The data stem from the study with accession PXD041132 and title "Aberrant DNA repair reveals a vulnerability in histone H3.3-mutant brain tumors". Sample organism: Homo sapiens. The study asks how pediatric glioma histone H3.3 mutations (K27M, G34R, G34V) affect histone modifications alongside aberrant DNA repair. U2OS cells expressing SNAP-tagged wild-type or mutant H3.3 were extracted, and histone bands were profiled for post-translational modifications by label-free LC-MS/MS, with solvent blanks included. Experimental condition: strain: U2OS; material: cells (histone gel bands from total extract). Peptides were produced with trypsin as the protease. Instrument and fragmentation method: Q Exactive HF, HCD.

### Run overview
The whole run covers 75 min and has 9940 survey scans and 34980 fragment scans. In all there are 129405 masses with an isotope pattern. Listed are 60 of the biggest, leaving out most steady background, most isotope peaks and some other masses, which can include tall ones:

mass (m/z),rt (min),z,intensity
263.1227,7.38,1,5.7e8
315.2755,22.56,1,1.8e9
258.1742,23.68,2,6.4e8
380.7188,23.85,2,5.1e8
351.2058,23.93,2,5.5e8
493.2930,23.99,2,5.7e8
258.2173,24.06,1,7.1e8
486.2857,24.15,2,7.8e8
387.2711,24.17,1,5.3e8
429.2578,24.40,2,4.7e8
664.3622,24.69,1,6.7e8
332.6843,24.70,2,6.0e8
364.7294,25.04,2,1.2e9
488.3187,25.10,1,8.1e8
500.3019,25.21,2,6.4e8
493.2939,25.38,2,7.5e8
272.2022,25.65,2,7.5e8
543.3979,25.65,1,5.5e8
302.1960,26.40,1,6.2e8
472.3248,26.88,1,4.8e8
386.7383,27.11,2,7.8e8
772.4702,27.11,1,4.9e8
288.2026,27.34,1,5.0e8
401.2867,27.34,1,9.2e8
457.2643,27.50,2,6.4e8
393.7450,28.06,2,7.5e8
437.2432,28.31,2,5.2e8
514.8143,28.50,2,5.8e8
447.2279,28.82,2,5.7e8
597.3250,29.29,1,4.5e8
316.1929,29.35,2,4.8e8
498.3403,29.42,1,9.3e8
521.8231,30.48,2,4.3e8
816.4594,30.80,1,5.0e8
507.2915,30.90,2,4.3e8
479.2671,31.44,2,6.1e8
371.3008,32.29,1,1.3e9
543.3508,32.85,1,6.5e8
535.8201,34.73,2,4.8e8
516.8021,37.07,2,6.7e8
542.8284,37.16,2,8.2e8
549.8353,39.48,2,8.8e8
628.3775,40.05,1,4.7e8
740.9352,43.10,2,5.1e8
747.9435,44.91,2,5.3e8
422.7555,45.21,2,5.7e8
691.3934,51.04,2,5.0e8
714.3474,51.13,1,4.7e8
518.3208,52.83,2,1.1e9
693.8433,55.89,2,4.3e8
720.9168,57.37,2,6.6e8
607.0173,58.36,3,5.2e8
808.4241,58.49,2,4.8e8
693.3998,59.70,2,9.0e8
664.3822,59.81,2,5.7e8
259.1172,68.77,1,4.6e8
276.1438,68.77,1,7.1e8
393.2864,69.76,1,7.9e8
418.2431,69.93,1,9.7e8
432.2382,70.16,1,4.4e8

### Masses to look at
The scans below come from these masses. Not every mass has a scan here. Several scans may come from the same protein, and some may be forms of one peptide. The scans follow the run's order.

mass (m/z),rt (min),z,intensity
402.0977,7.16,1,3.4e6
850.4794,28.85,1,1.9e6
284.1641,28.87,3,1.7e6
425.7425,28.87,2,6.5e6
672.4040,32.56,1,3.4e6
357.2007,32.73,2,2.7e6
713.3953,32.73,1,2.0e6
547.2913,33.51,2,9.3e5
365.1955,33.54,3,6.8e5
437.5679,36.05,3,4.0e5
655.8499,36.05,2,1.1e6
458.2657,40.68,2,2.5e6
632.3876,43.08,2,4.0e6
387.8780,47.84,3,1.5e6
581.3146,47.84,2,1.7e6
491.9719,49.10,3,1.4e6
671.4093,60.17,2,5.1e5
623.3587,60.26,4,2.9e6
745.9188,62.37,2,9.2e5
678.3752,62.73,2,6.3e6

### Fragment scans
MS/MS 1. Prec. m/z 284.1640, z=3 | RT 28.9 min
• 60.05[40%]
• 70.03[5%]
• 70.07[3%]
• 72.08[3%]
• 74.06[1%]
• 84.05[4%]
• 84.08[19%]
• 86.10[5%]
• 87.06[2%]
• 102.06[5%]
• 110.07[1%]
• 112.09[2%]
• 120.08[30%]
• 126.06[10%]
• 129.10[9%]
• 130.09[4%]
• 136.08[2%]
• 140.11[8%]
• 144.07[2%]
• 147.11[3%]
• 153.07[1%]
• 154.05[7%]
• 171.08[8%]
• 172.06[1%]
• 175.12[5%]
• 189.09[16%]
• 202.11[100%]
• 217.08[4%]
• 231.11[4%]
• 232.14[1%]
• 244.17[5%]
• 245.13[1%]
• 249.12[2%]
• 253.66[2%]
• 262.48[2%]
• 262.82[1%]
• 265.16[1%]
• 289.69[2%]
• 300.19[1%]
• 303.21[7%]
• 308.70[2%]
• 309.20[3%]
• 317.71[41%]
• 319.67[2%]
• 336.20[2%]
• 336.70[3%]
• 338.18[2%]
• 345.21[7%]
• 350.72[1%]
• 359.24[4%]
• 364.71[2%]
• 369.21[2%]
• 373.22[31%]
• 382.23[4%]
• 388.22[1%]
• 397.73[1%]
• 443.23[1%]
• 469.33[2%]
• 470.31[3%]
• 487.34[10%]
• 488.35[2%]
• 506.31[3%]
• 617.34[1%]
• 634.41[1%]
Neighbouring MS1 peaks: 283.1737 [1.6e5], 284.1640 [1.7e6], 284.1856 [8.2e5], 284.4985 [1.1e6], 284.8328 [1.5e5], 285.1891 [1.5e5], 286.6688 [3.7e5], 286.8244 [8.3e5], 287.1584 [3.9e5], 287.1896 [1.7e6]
Fragment ions: 60.05 a1; 74.06 y1^2; 84.05 immonium E-H2O; 84.08 immonium K-NH3; 86.10 immonium L/I; 102.06 immonium E; 112.09 immonium R-NH3; 120.08 immonium F; 129.10 y1-H2O; 130.09 y1-NH3; 147.11 y1; 189.09 a2; 217.08 b2; 244.17 y4^2; 309.20 y5-NH3^2; 317.71 y5^2; 373.22 y6-H2O^2; 382.23 y6^2; 469.33 y4-H2O; 470.31 y4-NH3; 487.34 y4; 634.41 y5
ID: SEFIRAK (prob. 0.90)

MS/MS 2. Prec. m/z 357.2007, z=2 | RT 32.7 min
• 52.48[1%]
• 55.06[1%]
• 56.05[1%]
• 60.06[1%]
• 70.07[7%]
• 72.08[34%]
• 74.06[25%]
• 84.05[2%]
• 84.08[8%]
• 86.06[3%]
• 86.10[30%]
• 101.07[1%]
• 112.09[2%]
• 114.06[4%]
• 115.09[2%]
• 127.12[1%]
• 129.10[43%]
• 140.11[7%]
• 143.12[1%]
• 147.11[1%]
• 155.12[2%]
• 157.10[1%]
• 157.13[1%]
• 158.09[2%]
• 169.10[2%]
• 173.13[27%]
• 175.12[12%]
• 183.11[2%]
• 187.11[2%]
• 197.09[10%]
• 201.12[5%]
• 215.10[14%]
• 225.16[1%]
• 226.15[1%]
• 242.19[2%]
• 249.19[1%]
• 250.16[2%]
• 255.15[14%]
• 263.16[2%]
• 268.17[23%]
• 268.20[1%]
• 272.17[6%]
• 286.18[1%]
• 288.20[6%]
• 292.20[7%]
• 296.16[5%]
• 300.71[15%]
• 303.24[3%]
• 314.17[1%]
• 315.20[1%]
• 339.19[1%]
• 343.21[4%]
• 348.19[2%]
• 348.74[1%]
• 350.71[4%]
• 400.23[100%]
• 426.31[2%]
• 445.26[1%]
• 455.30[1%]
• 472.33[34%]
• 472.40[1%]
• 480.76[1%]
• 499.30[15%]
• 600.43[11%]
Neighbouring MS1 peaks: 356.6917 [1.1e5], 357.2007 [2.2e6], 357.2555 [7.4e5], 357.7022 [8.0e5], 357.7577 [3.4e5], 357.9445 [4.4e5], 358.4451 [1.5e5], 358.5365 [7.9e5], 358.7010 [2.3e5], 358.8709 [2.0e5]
Fragment ions: 70.07 immonium P; 72.08 immonium V; 74.06 immonium T; 86.06 a1; 112.09 immonium R-NH3; 114.06 b1; 129.10 int. VG-CO; 157.10 int. VG; 158.09 y1-NH3; 169.10 int. AP; 173.13 int. TV-CO; 175.12 y1; 183.11 int. TV-H2O; 187.11 a2; 197.09 b2-H2O; 201.12 int. TV; 215.10 b2; 250.16 y5^2; 255.15 y2-NH3; 272.17 y2; 286.18 a3; 296.16 b3-H2O; 314.17 b3; 343.21 y3; 348.19 precursor-H2O^2; 400.23 y4; 499.30 y5
ID: (+42.01)-ATVGAPR (prob. 0.99)

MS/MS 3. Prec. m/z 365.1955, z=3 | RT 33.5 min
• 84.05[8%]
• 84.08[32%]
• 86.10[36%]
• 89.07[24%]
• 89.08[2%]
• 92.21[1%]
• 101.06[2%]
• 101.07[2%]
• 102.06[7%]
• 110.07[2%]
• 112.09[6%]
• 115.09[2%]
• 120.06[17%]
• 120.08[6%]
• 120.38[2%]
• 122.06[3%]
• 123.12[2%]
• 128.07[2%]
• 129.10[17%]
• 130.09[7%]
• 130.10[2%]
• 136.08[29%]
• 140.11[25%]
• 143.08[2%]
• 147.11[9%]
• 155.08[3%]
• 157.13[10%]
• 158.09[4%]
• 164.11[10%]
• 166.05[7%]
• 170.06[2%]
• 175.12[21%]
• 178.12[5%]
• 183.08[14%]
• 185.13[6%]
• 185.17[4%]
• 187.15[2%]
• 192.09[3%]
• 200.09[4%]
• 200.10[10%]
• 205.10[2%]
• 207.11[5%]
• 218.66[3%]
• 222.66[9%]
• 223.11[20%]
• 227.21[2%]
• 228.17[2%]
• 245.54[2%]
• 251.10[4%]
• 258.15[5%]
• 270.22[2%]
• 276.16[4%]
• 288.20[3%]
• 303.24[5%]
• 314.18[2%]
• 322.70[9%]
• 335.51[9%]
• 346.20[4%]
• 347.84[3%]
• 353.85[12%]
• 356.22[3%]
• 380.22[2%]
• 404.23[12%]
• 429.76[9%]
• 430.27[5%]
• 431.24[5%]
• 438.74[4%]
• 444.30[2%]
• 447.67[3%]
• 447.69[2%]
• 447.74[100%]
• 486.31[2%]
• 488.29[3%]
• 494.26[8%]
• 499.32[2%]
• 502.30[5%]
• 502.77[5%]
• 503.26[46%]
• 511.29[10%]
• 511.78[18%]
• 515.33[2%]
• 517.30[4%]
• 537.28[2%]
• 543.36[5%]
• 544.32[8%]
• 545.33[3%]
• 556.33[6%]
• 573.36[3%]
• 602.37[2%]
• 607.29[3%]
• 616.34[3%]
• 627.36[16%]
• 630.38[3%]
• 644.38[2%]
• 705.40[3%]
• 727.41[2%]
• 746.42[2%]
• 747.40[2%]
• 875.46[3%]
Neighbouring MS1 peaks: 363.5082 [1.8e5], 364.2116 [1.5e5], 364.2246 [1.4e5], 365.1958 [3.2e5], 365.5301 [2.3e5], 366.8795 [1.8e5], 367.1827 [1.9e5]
Fragment ions: 84.05 immonium E-H2O; 86.10 immonium L/I; 101.07 immonium Q; 102.06 immonium E; 112.09 immonium R-NH3; 136.08 immonium Y; 158.09 y1-NH3; 175.12 y1; 183.08 b2-NH3; 200.10 b2; 222.66 y3^2; 223.11 int. SY-CO; 251.10 int. SY; 288.20 y2; 314.18 y5-NH3^2; 322.70 y5^2; 404.23 y6^2; 438.74 y7-H2O^2; 447.74 y7^2; 502.77 y8-H2O^2; 503.26 y8-NH3^2; 511.78 y8^2; 556.33 y4-NH3; 627.36 y5-NH3; 644.38 y5
ID: AQSYAERLR (prob. 0.99)

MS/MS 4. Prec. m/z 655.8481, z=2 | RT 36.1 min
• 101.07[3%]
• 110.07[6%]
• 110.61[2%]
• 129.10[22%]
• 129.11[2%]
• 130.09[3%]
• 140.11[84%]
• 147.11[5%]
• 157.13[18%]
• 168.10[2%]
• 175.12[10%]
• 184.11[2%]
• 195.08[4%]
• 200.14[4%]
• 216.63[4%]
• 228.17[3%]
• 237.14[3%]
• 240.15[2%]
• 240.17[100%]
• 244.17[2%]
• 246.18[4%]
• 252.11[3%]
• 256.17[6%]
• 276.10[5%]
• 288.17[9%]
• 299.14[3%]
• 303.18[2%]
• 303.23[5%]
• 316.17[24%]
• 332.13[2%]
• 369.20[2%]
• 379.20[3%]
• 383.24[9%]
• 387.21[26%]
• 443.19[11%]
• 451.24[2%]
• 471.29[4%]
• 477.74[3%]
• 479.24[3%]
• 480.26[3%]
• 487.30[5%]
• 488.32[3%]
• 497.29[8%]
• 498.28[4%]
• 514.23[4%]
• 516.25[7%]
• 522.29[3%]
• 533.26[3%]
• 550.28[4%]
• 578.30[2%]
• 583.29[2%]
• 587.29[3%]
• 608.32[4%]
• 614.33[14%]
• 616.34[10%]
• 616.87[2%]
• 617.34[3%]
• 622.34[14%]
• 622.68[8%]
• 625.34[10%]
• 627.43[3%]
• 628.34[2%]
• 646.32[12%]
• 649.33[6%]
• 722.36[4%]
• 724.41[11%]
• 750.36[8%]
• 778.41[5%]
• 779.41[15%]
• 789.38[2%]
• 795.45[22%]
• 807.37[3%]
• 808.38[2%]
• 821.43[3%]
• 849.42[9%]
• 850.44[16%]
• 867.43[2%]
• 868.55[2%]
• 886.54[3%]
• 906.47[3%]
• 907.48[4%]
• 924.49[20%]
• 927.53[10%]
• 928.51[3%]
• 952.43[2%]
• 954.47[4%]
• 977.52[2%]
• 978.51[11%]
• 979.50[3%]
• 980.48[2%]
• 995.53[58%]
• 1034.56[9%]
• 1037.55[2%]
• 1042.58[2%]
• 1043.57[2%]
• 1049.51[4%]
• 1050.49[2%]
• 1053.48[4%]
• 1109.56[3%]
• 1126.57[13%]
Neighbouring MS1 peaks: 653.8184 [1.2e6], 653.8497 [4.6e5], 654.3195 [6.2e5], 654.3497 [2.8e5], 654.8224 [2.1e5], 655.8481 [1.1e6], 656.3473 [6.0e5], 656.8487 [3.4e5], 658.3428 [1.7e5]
Fragment ions: 101.07 immonium Q; 110.07 immonium H; 129.10 y1-H2O; 130.09 y1-NH3; 147.11 y1; 157.13 a1; 228.17 y2-H2O; 246.18 y2; 288.17 a2; 299.14 b2-NH3; 316.17 b2; 332.13 int. MAE; 369.20 b3-H2O; 383.24 y3; 387.21 b3; 479.24 int. VQNH; 480.26 y4-NH3; 497.29 y4; 516.25 b4; 533.26 b9^2; 587.29 b5; 608.32 y5-NH3; 625.34 y5; 724.41 y6; 795.45 y7; 906.47 y8-H2O; 907.48 y8-H2O+i; 924.49 y8; 977.52 y9-H2O; 978.51 y9-NH3; 995.53 y9; 1109.56 y10-NH3; 1126.57 y10
ID: K(+56.03)MAEAVQNHVK (prob. 0.90)

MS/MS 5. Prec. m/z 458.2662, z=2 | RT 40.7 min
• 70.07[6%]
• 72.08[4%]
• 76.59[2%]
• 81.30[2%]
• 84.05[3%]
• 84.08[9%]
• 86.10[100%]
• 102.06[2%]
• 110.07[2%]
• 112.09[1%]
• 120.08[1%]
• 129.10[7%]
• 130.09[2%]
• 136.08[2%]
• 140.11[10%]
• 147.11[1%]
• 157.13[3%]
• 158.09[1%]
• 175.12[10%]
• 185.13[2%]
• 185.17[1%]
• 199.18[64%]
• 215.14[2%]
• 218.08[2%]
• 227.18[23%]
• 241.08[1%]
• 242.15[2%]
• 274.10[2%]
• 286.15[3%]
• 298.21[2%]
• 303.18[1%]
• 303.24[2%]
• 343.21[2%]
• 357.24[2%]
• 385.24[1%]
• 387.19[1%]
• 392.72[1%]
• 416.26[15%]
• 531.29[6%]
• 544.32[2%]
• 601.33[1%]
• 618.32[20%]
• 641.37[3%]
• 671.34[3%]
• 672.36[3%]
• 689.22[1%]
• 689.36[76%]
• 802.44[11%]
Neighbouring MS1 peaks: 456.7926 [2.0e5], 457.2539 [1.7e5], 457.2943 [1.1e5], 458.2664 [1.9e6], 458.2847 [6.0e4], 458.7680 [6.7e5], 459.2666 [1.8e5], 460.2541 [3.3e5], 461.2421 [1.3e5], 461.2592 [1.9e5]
Fragment ions: 84.05 immonium Q-NH3; 86.10 immonium L/I; 112.09 immonium R-NH3; 157.13 int. LA-CO; 158.09 y1-NH3; 175.12 y1; 185.13 int. LA; 199.18 a2; 227.18 b2; 242.15 int. LQ; 274.10 int. ASD; 286.15 y2-NH3; 298.21 b3; 303.18 y2; 385.24 b4; 387.19 int. LASD; 392.72 y7-H2O^2; 416.26 y3; 531.29 y4; 618.32 y5; 689.36 y6; 802.44 y7
ID: LLASDLQR (prob. 0.99)

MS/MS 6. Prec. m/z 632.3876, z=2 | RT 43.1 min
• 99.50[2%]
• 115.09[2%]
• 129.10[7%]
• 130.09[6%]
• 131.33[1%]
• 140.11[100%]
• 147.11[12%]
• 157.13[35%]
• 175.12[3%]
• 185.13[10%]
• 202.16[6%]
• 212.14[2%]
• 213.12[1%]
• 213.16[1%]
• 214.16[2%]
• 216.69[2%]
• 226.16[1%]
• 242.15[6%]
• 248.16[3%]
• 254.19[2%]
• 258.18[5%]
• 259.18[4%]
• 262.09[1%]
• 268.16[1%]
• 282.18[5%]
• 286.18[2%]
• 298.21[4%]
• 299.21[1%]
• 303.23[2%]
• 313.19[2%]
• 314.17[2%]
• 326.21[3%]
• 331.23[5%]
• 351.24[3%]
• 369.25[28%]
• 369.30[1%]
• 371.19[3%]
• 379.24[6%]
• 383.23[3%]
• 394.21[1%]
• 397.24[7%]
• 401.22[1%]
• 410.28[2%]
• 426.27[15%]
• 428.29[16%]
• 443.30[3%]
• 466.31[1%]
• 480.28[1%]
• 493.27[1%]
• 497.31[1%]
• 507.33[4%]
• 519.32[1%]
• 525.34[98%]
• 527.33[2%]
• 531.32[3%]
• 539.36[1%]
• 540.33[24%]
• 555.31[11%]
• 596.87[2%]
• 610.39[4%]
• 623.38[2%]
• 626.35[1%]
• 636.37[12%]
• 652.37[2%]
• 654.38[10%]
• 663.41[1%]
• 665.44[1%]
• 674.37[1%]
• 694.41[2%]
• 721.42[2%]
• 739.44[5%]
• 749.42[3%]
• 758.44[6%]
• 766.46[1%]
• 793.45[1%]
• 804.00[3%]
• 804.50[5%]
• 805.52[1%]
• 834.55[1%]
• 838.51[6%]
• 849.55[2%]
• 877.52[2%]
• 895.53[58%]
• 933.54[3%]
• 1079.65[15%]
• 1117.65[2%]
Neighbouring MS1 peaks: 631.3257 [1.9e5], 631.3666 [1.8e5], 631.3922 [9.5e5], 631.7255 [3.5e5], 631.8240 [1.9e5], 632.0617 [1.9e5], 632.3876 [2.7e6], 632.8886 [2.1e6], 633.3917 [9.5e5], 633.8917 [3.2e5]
Fragment ions: 129.10 y1-H2O; 130.09 y1-NH3; 147.11 y1; 157.13 a1; 254.19 a2; 282.18 b2; 383.23 b3; 480.28 b4; 531.32 y10-H2O^2; 540.33 y10^2; 555.31 y5-NH3; 623.38 precursor-H2O^2; 805.52 b7; 1079.65 y10
ID: K(+56.03)PTPVLLPQSK (prob. 0.90)

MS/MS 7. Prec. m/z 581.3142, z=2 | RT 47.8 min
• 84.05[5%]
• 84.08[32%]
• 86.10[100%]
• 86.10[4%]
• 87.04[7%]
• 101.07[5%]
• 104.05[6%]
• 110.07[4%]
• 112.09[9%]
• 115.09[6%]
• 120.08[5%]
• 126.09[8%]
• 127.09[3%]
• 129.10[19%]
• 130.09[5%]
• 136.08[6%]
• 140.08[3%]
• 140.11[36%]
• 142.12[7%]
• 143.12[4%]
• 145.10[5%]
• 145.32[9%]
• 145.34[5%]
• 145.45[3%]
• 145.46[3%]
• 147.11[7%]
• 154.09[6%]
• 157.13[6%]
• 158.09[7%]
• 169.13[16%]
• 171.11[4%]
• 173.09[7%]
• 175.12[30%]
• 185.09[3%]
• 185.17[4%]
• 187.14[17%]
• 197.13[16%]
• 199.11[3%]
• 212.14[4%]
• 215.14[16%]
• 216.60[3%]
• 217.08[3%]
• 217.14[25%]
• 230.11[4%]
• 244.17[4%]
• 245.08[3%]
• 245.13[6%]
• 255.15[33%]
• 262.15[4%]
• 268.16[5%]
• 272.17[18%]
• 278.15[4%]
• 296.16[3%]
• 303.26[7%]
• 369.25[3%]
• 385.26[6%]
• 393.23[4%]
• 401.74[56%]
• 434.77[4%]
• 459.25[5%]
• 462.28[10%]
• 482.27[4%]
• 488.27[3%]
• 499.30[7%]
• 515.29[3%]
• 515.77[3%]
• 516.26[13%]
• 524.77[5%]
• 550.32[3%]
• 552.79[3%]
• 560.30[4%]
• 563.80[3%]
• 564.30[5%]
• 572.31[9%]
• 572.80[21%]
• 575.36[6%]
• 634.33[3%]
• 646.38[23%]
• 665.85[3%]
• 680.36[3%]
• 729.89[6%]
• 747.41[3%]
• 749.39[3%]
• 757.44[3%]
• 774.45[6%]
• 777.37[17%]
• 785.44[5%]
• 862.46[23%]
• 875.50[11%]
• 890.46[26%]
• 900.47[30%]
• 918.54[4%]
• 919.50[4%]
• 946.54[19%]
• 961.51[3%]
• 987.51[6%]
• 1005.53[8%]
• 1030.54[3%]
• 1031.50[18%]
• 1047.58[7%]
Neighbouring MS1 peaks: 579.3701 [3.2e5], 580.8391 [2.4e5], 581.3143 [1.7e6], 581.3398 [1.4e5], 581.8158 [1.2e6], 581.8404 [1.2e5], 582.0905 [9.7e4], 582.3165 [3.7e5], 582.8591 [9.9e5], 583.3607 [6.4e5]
Fragment ions: 86.10 immonium L/I; 104.05 immonium M; 112.09 immonium R-NH3; 120.08 immonium F; 158.09 y1-NH3; 175.12 y1; 217.14 a2; 245.13 b2; 255.15 y2-NH3; 272.17 y2; 385.26 y3; 393.23 y6-NH3^2; 401.74 y6^2; 459.25 y7^2; 482.27 y4-NH3; 488.27 a4; 499.30 y4; 516.26 b4; 524.77 y8^2; 572.31 precursor-H2O^2; 572.80 precursor-NH3^2; 777.37 b6; 785.44 y6-NH3; 862.46 a7; 890.46 b7; 900.47 y7-NH3; 987.51 b8; 1031.50 y8-NH3
ID: IMDRFNLPR (prob. 0.99)

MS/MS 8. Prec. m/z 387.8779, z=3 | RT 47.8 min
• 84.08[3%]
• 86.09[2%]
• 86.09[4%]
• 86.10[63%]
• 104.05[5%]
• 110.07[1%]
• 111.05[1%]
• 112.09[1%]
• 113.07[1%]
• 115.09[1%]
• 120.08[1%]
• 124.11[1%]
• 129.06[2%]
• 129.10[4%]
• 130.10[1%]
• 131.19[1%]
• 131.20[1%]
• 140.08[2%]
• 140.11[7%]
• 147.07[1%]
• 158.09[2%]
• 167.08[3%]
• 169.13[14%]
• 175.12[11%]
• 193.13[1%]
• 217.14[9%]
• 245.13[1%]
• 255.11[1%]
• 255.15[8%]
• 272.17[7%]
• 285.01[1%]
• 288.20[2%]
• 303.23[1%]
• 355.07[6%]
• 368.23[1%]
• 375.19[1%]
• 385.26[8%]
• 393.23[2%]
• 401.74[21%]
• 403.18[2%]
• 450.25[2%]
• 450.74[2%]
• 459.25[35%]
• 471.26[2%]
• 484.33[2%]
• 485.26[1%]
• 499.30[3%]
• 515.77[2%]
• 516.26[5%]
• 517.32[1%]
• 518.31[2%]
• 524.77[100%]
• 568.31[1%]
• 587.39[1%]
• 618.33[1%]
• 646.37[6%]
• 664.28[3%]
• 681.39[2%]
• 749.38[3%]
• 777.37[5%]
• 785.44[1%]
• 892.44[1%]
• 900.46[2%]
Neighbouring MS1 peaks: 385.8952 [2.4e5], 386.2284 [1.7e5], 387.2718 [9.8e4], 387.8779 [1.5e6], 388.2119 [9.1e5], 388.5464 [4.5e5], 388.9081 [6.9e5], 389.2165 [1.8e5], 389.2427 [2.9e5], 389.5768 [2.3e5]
The same neutral mass as scan 7, at another charge and at about the same time. Shared peaks include scan 7's b6, y1, y2, y3, y4, y6^2, y7^2 and y8^2.
Fragment ions: 86.10 immonium L/I; 104.05 immonium M; 112.09 immonium R-NH3; 120.08 immonium F; 158.09 y1-NH3; 175.12 y1; 193.13 y3^2; 217.14 a2; 245.13 b2; 255.15 y2-NH3; 272.17 y2; 368.23 y3-NH3; 385.26 y3; 393.23 y6-NH3^2; 401.74 y6^2; 403.18 int. MDR; 450.25 y7-H2O^2; 450.74 y7-NH3^2; 459.25 y7^2; 485.26 b8-H2O^2; 499.30 y4; 515.77 y8-H2O^2; 516.26 b4; 524.77 y8^2; 646.37 y5; 749.38 a6; 777.37 b6; 785.44 y6-NH3; 900.46 y7-NH3
ID: IMDRFNLPR (prob. 0.99)

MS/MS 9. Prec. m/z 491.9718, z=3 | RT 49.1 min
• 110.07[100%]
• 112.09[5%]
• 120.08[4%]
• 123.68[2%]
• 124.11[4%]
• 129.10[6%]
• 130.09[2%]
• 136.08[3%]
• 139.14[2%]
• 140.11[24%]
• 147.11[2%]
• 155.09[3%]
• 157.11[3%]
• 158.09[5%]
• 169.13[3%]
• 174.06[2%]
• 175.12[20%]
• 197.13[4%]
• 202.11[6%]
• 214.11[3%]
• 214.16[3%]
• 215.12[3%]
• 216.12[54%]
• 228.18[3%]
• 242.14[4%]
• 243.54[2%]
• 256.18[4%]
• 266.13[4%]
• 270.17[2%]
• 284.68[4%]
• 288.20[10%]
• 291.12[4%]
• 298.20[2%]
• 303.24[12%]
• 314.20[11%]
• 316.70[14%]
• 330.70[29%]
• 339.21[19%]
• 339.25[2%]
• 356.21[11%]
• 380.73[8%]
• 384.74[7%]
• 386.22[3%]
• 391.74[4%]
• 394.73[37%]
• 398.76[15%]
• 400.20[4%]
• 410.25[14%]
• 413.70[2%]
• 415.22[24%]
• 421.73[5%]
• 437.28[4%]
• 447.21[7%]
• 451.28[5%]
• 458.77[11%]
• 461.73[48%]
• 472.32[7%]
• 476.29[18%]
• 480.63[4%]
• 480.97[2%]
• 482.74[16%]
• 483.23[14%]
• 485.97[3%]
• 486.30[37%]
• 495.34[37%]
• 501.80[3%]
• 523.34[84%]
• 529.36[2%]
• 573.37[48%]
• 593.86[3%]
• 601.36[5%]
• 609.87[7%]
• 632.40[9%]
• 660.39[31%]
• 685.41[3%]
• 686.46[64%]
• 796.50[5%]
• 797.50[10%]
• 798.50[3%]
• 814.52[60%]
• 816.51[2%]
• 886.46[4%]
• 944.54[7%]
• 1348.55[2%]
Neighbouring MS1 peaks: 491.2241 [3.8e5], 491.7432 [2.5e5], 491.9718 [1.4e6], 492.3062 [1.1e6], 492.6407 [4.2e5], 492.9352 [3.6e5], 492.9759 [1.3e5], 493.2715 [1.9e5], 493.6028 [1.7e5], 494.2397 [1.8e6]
Fragment ions: 110.07 immonium H; 112.09 immonium R-NH3; 157.11 y1-H2O; 158.09 y1-NH3; 169.13 int. VP-CO; 175.12 y1; 197.13 int. VP; 228.18 a2; 256.18 b2; 266.13 int. HQ; 288.20 y2; 330.70 b6^2; 386.22 b7-NH3^2; 394.73 b7^2; 398.76 y6-H2O^2; 410.25 b4; 451.28 b8^2; 472.32 y3; 476.29 y7^2; 485.97 precursor-H2O^3; 486.30 precursor-NH3^3; 495.34 a5; 501.80 b9^2; 523.34 b5; 573.37 y4; 593.86 b10^2; 601.36 y10-NH3^2; 609.87 y10^2; 632.40 a6; 660.39 b6; 686.46 y5; 814.52 y6
ID: RVPGLHQLTK(+56.03)LR (prob. 0.90)

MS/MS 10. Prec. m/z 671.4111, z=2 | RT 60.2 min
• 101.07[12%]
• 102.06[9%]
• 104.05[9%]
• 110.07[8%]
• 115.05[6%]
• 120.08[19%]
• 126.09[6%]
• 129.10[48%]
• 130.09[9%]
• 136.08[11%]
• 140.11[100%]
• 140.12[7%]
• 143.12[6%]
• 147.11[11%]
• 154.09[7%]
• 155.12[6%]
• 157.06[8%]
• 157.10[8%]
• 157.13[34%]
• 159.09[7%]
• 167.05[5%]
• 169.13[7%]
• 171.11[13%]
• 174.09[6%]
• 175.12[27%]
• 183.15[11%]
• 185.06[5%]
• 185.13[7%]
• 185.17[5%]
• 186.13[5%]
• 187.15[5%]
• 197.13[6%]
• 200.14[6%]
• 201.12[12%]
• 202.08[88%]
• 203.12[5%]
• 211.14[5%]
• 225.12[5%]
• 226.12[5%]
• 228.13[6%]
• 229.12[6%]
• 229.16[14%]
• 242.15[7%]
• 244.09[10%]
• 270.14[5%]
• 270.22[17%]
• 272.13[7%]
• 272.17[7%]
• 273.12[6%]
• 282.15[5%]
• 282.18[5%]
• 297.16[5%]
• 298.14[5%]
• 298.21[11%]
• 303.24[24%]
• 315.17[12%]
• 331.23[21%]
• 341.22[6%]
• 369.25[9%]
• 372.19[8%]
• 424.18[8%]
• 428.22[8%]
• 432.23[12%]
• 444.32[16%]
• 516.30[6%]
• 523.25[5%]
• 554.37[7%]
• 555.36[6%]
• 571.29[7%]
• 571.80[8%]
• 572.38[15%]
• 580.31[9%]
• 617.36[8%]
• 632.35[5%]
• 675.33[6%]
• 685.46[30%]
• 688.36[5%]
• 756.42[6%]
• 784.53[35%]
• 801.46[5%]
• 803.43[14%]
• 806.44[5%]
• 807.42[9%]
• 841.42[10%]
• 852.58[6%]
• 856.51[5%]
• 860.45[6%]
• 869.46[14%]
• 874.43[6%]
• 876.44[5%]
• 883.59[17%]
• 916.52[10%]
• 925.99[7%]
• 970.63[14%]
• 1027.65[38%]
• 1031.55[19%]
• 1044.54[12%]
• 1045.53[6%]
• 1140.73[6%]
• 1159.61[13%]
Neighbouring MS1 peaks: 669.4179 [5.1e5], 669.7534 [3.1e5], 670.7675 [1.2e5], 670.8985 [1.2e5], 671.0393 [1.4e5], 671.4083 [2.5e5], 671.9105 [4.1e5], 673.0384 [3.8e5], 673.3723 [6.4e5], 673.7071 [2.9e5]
Fragment ions: 101.07 immonium Q; 129.10 y1-H2O; 130.09 y1-NH3; 147.11 y1; 174.09 a2; 185.06 b2-NH3; 202.08 b2; 297.16 b3-H2O; 298.14 b3-NH3; 315.17 b3; 331.23 y2; 372.19 b4; 444.32 y3; 554.37 y4-H2O; 555.36 y4-NH3; 572.38 y4; 685.46 y5; 784.53 y6; 883.59 y7; 970.63 y8; 1027.65 y9; 1140.73 y10
ID: SNLGSVVLQLK(+56.03)K (prob. 0.90)

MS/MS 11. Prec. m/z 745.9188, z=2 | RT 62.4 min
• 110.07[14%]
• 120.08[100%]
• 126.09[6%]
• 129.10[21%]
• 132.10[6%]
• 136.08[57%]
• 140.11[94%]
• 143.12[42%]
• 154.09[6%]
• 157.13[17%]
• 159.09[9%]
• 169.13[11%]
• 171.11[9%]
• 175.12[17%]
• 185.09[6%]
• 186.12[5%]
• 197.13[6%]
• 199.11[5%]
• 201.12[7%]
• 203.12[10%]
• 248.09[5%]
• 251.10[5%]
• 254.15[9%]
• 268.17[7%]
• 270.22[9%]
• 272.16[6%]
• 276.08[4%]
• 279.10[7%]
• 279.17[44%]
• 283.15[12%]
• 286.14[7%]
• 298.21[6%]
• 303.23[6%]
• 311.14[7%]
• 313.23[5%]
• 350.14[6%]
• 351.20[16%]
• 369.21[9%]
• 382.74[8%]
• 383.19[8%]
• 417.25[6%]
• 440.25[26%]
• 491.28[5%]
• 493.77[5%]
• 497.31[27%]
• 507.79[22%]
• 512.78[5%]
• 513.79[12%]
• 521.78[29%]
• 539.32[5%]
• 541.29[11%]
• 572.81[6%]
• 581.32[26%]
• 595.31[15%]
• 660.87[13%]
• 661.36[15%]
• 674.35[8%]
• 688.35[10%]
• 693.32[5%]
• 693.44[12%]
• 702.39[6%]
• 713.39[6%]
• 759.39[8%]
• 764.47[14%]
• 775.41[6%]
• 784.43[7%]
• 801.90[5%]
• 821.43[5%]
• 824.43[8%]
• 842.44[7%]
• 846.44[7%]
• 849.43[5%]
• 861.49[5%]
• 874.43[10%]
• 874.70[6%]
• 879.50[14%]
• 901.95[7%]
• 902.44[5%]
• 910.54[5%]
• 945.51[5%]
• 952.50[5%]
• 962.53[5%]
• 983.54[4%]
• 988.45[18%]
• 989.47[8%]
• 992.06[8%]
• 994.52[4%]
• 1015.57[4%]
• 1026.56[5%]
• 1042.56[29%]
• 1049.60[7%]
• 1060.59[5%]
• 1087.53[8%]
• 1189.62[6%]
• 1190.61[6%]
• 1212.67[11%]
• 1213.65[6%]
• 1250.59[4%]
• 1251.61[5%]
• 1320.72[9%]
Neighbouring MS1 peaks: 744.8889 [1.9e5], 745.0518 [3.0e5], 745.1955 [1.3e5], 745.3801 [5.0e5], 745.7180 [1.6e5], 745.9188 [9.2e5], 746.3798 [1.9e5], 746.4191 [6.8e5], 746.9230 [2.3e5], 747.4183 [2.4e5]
Fragment ions: 120.08 immonium F; 132.10 y1; 136.08 immonium Y; 143.12 a2; 171.11 b2; 268.17 b3; 279.17 y2; 286.14 int. VAD; 350.14 int. ADY; 351.20 int. PSK(+56.03)-H2O; 369.21 int. PSK(+56.03); 382.74 b7^2; 383.19 int. PVAD; 497.31 int. PSK(+56.03)K; 539.32 b5; 660.87 y11^2; 661.36 y11^2+i; 764.47 b7; 824.43 y7; 952.50 y8; 1049.60 b10; 1212.67 b11; 1320.72 y11
ID: GIPSK(+56.03)KPVADYFL (prob. 0.90)

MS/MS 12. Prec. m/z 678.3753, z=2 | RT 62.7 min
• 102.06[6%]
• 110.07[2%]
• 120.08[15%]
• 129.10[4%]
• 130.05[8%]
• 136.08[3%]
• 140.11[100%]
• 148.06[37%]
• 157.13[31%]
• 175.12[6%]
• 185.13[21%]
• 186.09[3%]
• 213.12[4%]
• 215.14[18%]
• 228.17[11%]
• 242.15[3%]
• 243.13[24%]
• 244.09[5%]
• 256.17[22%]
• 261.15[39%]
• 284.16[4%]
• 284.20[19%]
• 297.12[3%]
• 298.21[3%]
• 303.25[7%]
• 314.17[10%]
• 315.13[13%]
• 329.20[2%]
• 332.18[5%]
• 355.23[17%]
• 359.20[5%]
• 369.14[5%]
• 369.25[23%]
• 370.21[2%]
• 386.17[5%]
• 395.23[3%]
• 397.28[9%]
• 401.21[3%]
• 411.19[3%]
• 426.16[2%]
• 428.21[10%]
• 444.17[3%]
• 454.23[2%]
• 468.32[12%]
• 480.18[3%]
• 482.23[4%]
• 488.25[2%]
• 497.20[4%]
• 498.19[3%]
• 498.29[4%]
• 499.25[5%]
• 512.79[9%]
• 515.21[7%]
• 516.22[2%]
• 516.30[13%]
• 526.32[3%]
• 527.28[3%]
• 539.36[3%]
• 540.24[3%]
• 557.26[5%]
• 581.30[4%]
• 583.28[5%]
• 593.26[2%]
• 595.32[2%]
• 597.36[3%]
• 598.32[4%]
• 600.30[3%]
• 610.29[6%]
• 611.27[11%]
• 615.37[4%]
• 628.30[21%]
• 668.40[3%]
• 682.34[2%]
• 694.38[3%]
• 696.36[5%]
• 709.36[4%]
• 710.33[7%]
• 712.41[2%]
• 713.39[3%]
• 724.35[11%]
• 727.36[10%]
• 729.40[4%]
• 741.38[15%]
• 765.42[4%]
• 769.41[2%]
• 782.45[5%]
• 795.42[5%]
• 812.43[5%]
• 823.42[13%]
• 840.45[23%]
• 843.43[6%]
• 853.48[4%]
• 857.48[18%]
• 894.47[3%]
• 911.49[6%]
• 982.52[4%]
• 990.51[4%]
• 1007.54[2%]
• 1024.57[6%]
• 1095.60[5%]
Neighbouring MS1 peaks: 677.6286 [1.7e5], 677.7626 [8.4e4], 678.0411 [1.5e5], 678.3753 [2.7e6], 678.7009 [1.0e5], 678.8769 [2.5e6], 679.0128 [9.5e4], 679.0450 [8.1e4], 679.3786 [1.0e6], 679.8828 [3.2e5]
Fragment ions: 102.06 immonium E; 130.05 y1-H2O; 148.06 y1; 215.14 a2; 243.13 b2; 261.15 y2; 284.20 int. ALV; 297.12 int. EAN-H2O; 314.17 b3; 315.13 int. EAN; 332.18 y3; 355.23 int. VK(+56.03)A; 369.25 int. K(+56.03)AL; 386.17 int. ANEA; 397.28 int. LVK(+56.03); 411.19 b4-NH3; 428.21 b4; 444.17 int. EANE; 468.32 int. ALVK(+56.03); 498.29 y4-H2O; 512.79 b9^2; 516.30 y4; 540.24 b5-NH3; 557.26 b5; 597.36 y5-H2O; 600.30 a6; 610.29 b6-H2O; 611.27 b6-NH3; 615.37 y5; 628.30 b6; 713.39 a7; 724.35 b7-NH3; 741.38 b7; 823.42 b8-NH3; 840.45 b8; 1007.54 b9-NH3; 1024.57 b9; 1095.60 b10
ID: IEANEALVK(+56.03)ALE (prob. 0.90)

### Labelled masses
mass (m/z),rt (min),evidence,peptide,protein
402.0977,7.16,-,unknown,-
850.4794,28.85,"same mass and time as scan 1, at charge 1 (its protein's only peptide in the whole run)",SEFIRAK,GIT1 (rests on one peptide)
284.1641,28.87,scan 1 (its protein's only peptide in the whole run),SEFIRAK,GIT1 (rests on one peptide)
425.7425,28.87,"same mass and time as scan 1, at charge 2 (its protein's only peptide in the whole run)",SEFIRAK,GIT1 (rests on one peptide)
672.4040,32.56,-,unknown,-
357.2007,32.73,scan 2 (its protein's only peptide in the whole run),(+42.01)-ATVGAPR,OGFOD2 (rests on one peptide)
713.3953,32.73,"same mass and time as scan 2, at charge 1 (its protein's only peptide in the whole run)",(+42.01)-ATVGAPR,OGFOD2 (rests on one peptide)
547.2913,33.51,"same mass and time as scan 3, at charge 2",AQSYAERLR,PRPSAP1
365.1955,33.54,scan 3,AQSYAERLR,PRPSAP1
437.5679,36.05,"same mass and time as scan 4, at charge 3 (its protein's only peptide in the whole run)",K(+56.03)MAEAVQNHVK,TXNRD2 (rests on one peptide)
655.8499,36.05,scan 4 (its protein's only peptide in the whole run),K(+56.03)MAEAVQNHVK,TXNRD2 (rests on one peptide)
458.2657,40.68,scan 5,LLASDLQR,CDCA8
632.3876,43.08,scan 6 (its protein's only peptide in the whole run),K(+56.03)PTPVLLPQSK,SEC63 (rests on one peptide)
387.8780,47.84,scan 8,IMDRFNLPR,DHX15
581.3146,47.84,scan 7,IMDRFNLPR,DHX15
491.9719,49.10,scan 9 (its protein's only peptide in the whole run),RVPGLHQLTK(+56.03)LR,RPP25L (rests on one peptide)
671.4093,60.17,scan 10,SNLGSVVLQLK(+56.03)K,DHX15
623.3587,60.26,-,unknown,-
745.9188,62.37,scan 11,GIPSK(+56.03)KPVADYFL,PPP4C
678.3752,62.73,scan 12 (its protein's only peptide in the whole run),IEANEALVK(+56.03)ALE,ATP5F1D (rests on one peptide)

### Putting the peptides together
- Scans 7, 8 and 10: 2 peptides of ATP-dependent RNA helicase DHX15 (DHX15, O43143). These scans cover residues 505-516 and 667-675 of its 795 residues.